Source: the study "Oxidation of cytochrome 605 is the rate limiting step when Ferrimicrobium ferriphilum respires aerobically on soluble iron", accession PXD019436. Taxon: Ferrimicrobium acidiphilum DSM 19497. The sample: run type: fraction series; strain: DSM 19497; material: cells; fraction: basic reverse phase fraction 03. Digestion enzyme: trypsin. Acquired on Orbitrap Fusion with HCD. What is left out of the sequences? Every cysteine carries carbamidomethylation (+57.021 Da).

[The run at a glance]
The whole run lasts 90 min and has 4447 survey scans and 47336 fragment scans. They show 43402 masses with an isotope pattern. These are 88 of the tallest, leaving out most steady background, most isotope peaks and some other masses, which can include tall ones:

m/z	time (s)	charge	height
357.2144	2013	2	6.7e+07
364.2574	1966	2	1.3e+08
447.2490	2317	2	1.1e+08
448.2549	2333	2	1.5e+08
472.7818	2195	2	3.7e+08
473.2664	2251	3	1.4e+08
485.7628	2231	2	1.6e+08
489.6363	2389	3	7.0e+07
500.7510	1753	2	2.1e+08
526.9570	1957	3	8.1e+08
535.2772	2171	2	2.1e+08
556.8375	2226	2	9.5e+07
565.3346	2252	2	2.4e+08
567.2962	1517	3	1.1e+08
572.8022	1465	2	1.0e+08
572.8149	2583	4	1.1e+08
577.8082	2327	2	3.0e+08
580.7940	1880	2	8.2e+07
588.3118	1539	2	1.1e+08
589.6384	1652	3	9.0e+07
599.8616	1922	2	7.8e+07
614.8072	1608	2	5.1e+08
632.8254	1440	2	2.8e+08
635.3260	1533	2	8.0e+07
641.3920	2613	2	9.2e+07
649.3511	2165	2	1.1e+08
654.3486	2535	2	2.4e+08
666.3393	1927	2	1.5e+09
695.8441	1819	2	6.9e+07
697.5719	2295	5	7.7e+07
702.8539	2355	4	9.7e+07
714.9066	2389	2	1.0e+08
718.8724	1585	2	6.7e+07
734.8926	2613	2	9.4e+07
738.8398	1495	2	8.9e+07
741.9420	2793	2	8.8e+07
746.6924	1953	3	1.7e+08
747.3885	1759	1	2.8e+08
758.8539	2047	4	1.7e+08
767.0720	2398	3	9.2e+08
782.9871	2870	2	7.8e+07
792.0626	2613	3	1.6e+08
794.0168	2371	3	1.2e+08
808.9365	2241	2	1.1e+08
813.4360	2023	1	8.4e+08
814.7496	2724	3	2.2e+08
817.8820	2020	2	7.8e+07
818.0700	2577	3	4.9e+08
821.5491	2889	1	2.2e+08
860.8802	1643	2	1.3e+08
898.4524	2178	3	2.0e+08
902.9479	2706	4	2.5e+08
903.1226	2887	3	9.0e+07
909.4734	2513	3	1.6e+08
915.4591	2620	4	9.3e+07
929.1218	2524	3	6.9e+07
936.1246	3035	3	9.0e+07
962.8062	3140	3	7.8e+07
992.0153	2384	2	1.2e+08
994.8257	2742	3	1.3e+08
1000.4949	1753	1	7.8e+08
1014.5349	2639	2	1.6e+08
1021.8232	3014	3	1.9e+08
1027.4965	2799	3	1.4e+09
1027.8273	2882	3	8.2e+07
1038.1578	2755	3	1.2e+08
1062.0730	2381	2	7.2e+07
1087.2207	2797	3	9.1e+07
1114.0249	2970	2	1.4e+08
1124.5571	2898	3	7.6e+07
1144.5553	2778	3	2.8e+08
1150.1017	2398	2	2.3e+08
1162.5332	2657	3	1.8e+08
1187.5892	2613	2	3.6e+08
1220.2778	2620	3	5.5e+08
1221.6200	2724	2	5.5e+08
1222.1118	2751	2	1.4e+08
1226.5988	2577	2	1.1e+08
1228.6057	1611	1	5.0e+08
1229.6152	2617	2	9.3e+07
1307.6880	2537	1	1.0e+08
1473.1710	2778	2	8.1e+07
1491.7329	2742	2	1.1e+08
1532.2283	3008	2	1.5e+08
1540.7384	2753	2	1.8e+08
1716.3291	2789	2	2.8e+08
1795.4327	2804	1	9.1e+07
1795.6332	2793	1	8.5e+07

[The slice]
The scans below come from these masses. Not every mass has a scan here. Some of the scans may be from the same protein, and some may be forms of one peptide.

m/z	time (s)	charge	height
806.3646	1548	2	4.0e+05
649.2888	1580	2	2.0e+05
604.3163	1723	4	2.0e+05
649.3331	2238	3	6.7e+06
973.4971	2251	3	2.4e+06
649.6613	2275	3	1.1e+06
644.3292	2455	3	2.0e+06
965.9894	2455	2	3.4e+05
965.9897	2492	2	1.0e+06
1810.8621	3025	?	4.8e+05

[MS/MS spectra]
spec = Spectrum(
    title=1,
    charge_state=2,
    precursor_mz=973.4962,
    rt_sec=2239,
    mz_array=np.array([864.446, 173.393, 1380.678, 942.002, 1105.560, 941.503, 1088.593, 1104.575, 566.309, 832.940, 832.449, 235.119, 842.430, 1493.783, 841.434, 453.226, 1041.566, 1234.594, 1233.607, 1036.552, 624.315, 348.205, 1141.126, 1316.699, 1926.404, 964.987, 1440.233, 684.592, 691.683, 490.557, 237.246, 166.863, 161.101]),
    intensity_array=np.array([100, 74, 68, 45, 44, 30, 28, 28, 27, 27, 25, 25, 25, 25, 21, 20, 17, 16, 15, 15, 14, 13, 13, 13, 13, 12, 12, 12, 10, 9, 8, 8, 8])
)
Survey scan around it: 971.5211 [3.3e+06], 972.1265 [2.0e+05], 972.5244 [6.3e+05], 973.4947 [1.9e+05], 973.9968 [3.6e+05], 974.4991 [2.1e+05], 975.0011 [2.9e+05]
Suggested sequence: AFPHIFQPLSAM(ox)NSQ(deam)IK (confidence 0.40) or AFPHIFQPLSAM(ox)N(deam)SQIK (confidence 0.30) or AFPHIFQ(deam)PLSAM(ox)NSQIK (confidence 0.10)
Fragment matches for the first candidate: 235.119 int. PH; 348.205 int. PHI; 453.226 b4; 566.309 b5; 832.449 y15-64^2+; 841.434 b7; 864.446 y15^2+; 941.503 p-64^2+; 942.002 p-64^2+ isotope; 964.987 p-17^2+; 1041.566 y10-64; 1105.560 y10; 1233.607 y11; 1380.678 y12; 1493.783 y13

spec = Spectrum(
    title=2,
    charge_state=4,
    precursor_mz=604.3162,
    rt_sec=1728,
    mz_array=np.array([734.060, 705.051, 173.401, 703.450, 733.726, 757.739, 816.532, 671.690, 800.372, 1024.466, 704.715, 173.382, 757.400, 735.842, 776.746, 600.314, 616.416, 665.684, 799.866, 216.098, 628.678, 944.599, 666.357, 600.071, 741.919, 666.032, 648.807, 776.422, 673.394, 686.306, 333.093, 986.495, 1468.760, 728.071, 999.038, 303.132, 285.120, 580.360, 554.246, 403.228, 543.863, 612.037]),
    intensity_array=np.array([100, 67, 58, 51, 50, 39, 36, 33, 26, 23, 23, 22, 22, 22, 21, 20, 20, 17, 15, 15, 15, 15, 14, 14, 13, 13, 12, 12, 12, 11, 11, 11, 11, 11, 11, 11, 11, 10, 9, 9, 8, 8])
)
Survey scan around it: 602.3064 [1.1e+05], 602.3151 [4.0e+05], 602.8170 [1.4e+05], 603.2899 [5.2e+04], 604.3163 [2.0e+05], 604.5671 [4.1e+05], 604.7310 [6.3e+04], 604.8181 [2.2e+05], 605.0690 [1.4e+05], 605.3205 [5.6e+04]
Suggested sequence: SGASVETHYHSTGGVQLSSIIKR (confidence 0.99)
Fragment matches: 216.098 b3; 285.120 b4-18; 303.132 b4; 600.071 p-17^4+; 616.416 y5; 628.678 y17^3+; 671.690 y18^3+; 673.394 y13^2+; 686.306 b14^2+; 703.450 y6; 704.715 y19^3+; 733.726 y20^3+; 734.060 y20^3+ isotope; 735.842 b15^2+; 741.919 y14^2+; 757.400 y21^3+; 757.739 y21^3+ isotope; 776.422 y22^3+; 799.866 b16^2+; 800.372 b16^2+ isotope; 816.532 y7; 944.599 y8

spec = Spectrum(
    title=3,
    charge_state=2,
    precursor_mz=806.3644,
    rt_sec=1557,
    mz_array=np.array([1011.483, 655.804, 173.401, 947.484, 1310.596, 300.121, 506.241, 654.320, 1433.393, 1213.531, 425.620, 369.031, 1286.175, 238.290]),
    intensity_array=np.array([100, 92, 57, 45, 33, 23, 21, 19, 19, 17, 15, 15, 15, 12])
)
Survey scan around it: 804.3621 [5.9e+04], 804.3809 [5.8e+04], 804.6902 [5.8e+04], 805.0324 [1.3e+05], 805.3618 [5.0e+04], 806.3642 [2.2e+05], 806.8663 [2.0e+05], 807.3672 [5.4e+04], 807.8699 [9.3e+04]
Suggested sequence: VSDPSDPM(ox)IQSYEK (confidence 0.85)
Fragment matches: 300.121 int. SDP; 506.241 y8^2+; 654.320 y5; 655.804 y11^2+; 947.484 y8-64; 1011.483 y8; 1213.531 y10; 1310.596 y11

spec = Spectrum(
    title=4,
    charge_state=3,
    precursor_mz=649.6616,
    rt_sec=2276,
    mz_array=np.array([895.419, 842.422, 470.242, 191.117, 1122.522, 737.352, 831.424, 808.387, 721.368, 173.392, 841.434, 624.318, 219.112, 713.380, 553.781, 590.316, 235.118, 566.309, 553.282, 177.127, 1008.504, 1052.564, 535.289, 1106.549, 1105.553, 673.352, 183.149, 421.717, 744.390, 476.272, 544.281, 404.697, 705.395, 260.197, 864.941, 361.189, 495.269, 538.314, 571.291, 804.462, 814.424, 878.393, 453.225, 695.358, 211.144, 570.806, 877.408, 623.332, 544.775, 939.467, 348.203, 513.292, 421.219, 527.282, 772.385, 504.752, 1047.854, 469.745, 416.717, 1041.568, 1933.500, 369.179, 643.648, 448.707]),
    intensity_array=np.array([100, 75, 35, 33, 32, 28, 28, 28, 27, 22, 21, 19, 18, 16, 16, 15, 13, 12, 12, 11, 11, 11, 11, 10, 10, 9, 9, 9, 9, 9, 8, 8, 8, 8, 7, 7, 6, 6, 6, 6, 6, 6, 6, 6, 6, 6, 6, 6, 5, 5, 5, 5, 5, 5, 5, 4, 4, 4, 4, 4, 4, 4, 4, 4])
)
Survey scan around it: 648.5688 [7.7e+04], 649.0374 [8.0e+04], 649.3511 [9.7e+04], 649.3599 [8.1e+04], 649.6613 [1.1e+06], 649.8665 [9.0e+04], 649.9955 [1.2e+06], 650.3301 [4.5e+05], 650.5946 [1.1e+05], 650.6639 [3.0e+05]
Suggested sequence: AFPHIFQ(deam)PLSAM(ox)NSQ(deam)IK (confidence 0.90) or AFPHIFQ(deam)PLSAM(ox)N(deam)SQIK (confidence 0.05)
Fragment matches for the first candidate: 183.149 int. PL-28; 191.117 a2; 211.144 int. PL; 219.112 b2; 235.118 int. PH; 260.197 y2; 348.203 int. PHI; 369.179 y6^2+; 404.697 y7^2+; 421.717 b7^2+; 453.225 b4; 470.242 b8^2+; 476.272 y4; 495.269 int. FPHI; 504.752 y9^2+; 538.314 a5; 544.281 y10-18^2+; 544.775 y10-17^2+; 553.282 y10^2+; 553.781 y10^2+ isotope; 566.309 b5; 590.316 y5; 624.318 int. PHIFQ(deam); 673.352 y6-64; 695.358 b6-18; 713.380 b6; 721.368 int. PHIFQ(deam)P; 737.352 y6; 744.390 y7-64; 808.387 y7; 814.424 a7; 831.424 y8-64; 842.422 b7; 864.941 y15^2+; 877.408 y8-18; 878.393 y8-17; 895.419 y8; 939.467 b8; 1008.504 y9; 1052.564 b9; 1105.553 y10; 1106.549 y10 isotope

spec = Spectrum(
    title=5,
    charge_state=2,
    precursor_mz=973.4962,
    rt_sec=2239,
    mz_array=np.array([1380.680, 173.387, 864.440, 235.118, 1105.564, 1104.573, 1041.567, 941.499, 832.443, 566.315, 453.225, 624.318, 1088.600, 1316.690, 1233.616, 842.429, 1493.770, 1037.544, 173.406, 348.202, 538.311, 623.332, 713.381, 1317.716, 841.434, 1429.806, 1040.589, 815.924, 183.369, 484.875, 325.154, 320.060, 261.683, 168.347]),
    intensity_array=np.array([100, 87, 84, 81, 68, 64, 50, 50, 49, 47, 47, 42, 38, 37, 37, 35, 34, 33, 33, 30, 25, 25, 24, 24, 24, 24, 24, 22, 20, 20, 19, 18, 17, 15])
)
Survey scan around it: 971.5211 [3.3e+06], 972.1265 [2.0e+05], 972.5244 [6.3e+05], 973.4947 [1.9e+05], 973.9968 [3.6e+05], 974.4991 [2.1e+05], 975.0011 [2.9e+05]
Suggested sequence: AFPHIFQ(deam)PLSAM(ox)NSQIK (confidence 0.50) or AFPHIFQPLSAM(ox)NSQ(deam)IK (confidence 0.20) or AFPHIFQPLSAM(ox)N(deam)SQIK (confidence 0.15)
Fragment matches for the first candidate: 348.202 int. PHI; 453.225 b4; 538.311 a5; 566.315 b5; 624.318 int. PHIFQ(deam); 713.381 b6; 815.924 y14^2+; 832.443 y15-64^2+; 842.429 b7; 864.440 y15^2+; 941.499 p-64^2+; 1104.573 y10; 1233.616 y11; 1316.690 y12-64; 1380.680 y12; 1493.770 y13

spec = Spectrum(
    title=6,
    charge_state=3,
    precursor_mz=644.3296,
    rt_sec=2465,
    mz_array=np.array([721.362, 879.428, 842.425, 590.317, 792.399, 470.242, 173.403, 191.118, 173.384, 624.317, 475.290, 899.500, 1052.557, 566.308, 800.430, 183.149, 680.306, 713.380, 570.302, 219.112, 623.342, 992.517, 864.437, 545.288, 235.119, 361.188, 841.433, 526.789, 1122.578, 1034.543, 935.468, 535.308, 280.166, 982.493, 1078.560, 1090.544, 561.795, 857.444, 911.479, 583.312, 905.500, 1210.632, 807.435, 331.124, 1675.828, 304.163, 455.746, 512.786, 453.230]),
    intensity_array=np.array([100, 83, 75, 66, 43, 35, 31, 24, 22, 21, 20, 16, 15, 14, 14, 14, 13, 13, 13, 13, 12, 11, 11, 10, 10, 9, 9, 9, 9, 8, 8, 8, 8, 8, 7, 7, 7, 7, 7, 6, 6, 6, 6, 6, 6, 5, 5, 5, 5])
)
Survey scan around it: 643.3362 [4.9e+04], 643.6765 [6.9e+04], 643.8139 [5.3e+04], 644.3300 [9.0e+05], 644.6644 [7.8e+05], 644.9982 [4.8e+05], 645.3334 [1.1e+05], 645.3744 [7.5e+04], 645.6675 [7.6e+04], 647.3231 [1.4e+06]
Compared with scan 4, this peptide measures about 16.00 Da lighter. The peaks in common include that scan's b2, b4, b5, b6, b7, b8^2+, b9 and y5. Moved by the same mass, divided by the ion's charge: that scan's y6 to 721.362, y6^2+ to 361.188, y7 to 792.399, y8 to 879.428, y9 to 992.517.
Suggested sequence: AFPHIFQ(deam)PLSAMN(deam)SQIK (confidence 0.98)
Fragment matches: 191.118 a2; 219.112 b2; 235.119 int. PH; 331.124 int. N(deam)SQ; 361.188 y6^2+; 453.230 b4; 470.242 b8^2+; 475.290 y4; 526.789 b9^2+; 545.288 y10^2+; 561.795 b10-17^2+; 566.308 b5; 570.302 b10^2+; 590.317 y5; 624.317 int. PHIFQ(deam); 713.380 b6; 721.362 y6; 792.399 y7; 842.425 b7; 879.428 y8; 992.517 y9; 1034.543 b9-18; 1052.557 b9; 1122.578 b10-17; 1210.632 b11

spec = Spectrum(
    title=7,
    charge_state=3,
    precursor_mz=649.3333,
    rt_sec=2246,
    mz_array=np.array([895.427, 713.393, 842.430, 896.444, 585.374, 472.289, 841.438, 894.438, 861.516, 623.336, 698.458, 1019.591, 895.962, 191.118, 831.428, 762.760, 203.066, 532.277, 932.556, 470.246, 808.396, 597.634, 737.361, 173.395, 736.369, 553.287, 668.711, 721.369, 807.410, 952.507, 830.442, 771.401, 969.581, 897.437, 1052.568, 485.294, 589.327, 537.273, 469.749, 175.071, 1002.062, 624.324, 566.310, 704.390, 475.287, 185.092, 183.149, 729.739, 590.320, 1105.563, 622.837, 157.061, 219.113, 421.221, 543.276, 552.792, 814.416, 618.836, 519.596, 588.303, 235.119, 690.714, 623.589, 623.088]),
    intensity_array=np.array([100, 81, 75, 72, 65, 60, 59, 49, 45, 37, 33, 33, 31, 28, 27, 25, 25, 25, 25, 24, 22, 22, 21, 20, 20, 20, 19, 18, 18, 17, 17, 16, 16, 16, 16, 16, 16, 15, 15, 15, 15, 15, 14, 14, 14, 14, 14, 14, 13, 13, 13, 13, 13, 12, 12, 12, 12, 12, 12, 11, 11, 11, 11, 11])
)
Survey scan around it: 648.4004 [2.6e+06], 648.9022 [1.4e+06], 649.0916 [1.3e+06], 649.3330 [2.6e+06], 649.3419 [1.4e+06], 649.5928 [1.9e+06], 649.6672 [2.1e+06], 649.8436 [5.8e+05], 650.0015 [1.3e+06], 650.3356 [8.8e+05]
Relative to scan 4, the neutral mass is about 0.98 Da lighter. Recurring here: that scan's b5, b6, y5, y6, y7, y8, y10 and y10^2+. Moved by the same mass, divided by the ion's charge: that scan's b7 to 841.438, b7^2+ to 421.221, b8^2+ to 469.749, y4 to 475.287.
Suggested sequence: AFPHIFQPLSAM(ox)N(deam)SQIK (confidence 0.80) or AFPHIFQ(deam)PLSAM(ox)NSQIK (confidence 0.05)
Fragment matches for the first candidate: 191.118 a2; 219.113 b2; 421.221 b7^2+; 469.749 b8^2+; 475.287 y4; 553.287 y10^2+; 566.310 b5; 590.320 y5; 623.336 int. PHIFQ; 713.393 b6; 736.369 b13^2+; 737.361 y6; 807.410 y14-17^2+; 808.396 y7; 831.428 y8-64; 841.438 b7; 895.427 y8; 1105.563 y10

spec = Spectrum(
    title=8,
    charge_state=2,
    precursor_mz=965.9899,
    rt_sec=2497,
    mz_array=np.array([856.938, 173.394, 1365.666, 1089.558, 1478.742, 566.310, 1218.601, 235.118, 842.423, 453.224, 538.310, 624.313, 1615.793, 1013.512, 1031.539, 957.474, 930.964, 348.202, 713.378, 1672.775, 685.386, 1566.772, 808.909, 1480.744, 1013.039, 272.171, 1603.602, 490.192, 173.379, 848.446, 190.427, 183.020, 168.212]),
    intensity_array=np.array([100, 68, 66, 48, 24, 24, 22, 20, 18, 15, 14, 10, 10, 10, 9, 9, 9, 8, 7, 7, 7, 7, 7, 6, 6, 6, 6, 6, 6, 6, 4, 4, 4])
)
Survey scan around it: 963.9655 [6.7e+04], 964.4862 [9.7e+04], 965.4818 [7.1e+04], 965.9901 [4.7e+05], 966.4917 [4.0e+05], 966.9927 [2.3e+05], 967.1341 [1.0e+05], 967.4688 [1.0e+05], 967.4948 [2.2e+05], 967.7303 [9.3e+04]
Same neutral mass as scan 6, in a different charge state. A modification may sit on another residue here, which would move the fragments between the two sites. The peaks in common include scan 6's b4, b5, b6 and b7.
Suggested sequence: AFPHIFQ(deam)PLSAMNSQ(deam)IK (confidence 0.55) or AFPHIFQ(deam)PLSAMN(deam)SQIK (confidence 0.35)
Fragment matches for the first candidate: 235.118 int. PH; 348.202 int. PHI; 453.224 b4; 538.310 a5; 566.310 b5; 624.313 int. PHIFQ(deam); 685.386 a6; 713.378 b6; 842.423 b7; 856.938 y15^2+; 957.474 p-17^2+; 1089.558 y10; 1218.601 y11; 1365.666 y12; 1478.742 y13; 1615.793 y14

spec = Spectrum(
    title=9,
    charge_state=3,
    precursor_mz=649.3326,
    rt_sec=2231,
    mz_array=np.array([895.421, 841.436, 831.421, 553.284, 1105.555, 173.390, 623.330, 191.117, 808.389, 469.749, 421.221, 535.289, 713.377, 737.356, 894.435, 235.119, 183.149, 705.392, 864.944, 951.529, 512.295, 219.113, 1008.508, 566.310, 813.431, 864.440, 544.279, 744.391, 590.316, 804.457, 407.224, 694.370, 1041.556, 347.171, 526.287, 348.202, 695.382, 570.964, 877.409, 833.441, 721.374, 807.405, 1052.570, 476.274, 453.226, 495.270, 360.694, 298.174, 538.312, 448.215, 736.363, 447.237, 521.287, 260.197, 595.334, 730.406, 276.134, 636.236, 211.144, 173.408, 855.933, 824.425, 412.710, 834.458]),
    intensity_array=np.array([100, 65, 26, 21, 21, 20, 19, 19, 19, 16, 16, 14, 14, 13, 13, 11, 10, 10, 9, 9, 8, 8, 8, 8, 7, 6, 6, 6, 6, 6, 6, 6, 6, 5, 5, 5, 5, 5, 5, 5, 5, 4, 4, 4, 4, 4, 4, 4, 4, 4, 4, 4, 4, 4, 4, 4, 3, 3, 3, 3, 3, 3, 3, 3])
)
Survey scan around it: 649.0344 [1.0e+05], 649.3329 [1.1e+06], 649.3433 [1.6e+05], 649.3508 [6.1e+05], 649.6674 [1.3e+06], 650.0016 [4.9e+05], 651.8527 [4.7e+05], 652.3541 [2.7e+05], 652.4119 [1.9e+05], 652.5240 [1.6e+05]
Relative to scan 4, this peptide measures about 0.99 Da lighter. Shared peaks include scan 4's y4, y5, y6, y7, y8, y9, y10 and y10^2+. Shifted by that mass, divided by the ion's charge: that scan's b7 to 841.436, b7^2+ to 421.221, b8^2+ to 469.749, y15^2+ to 864.440.
Suggested sequence: AFPHIFQPLSAM(ox)NSQ(deam)IK (confidence 0.85) or AFPHIFQPLSAM(ox)N(deam)SQIK (confidence 0.10)
Fragment matches for the first candidate: 183.149 int. PL-28; 191.117 a2; 211.144 int. PL; 219.113 b2; 235.119 int. PH; 260.197 y2; 276.134 int. FQ; 298.174 int. PLS; 348.202 int. PHI; 412.710 b7-17^2+; 421.221 b7^2+; 448.215 y8^2+; 453.226 b4; 469.749 b8^2+; 476.274 y4; 495.270 int. FPHI; 521.287 y10-64^2+; 526.287 b9^2+; 538.312 a5; 544.279 y10-18^2+; 553.284 y10^2+; 566.310 b5; 590.316 y5; 623.330 int. PHIFQ; 713.377 b6; 737.356 y6; 744.391 y7-64; 807.405 y14-17^2+; 808.389 y7; 831.421 y8-64; 841.436 b7; 855.933 y15-17^2+; 864.440 y15^2+; 864.944 y15^2+ isotope; 877.409 y8-18; 895.421 y8; 1008.508 y9; 1041.556 y10-64; 1105.555 y10

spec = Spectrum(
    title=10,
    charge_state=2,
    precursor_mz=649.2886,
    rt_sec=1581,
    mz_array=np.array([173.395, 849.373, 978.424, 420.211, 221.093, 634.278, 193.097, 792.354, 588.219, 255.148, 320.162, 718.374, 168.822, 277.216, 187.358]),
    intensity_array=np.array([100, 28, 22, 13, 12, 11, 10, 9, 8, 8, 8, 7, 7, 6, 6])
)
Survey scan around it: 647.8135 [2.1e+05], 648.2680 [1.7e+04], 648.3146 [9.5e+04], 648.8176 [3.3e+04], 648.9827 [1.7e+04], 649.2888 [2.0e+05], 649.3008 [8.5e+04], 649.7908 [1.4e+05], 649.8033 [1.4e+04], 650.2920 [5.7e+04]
Suggested sequence: GYVEGASYTDVH (confidence 0.99)
Fragment matches: 193.097 a2; 221.093 b2; 255.148 y2; 320.162 b3; 634.278 y5; 792.354 y7; 849.373 y8; 978.424 y9

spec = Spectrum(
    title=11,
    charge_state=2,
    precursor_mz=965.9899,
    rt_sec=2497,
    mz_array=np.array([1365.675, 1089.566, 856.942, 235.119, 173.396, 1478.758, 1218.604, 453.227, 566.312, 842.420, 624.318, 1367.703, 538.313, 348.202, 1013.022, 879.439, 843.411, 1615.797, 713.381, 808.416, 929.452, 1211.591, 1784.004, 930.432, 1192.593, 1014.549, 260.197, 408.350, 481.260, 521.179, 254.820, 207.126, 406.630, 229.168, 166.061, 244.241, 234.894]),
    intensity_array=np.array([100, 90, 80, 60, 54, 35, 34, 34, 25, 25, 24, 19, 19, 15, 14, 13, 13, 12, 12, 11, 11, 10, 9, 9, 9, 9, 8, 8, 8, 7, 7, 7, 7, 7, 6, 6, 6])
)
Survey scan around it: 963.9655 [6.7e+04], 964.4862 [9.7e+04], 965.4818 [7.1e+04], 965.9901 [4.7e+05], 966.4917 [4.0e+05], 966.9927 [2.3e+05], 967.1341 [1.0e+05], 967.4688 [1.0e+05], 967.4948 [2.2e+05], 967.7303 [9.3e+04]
The same neutral mass as scan 6, at another charge. A modification may sit on another residue here, which would move the fragments between the two sites. Recurring here: that scan's b4, b5, b6, b7 and y8.
Suggested sequence: AFPHIFQ(deam)PLSAMNSQ(deam)IK (confidence 0.65) or AFPHIFQ(deam)PLSAMN(deam)SQIK (confidence 0.30)
Fragment matches for the first candidate: 207.126 int. PH-28; 235.119 int. PH; 260.197 y2; 348.202 int. PHI; 453.227 b4; 538.313 a5; 566.312 b5; 624.318 int. PHIFQ(deam); 713.381 b6; 808.416 y14^2+; 842.420 b7; 856.942 y15^2+; 879.439 y8; 1089.566 y10; 1218.604 y11; 1365.675 y12; 1478.758 y13; 1615.797 y14

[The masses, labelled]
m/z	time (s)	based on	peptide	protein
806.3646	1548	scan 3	VSDPSDPM(ox)IQSYEK	Uncharacterized protein (A0A0D8FVY4)
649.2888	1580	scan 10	GYVEGASYTDVH	Uncharacterized protein (A0A0D8FVY4)
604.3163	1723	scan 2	SGASVETHYHSTGGVQLSSIIKR	Uncharacterized protein (A0A0D8FVY4)
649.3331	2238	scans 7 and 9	AFPHIFQPLSAM(ox)NSQ(deam)IK (site uncertain)	Uncharacterized protein (A0A0D8FVY4)
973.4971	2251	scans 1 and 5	AFPHIFQ(deam)PLSAM(ox)NSQIK (site uncertain)	Uncharacterized protein (A0A0D8FVY4)
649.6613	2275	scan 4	AFPHIFQ(deam)PLSAM(ox)NSQ(deam)IK (site uncertain)	Uncharacterized protein (A0A0D8FVY4)
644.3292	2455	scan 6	AFPHIFQ(deam)PLSAMN(deam)SQIK	Uncharacterized protein (A0A0D8FVY4)
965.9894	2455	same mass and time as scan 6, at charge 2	AFPHIFQ(deam)PLSAMN(deam)SQIK	Uncharacterized protein (A0A0D8FVY4)
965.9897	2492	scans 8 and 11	AFPHIFQ(deam)PLSAMNSQ(deam)IK (site uncertain)	Uncharacterized protein (A0A0D8FVY4)
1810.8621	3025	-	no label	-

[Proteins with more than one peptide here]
- Scans 2, 3, 4, 5, 6, 7, 8, 9, 10 and 11: 4 peptides of Uncharacterized protein (FEAC_18960, A0A0D8FVY4). These scans cover residues 241-252, 498-520 and 633-663 of its 954 residues. Scan 1 may belong here too.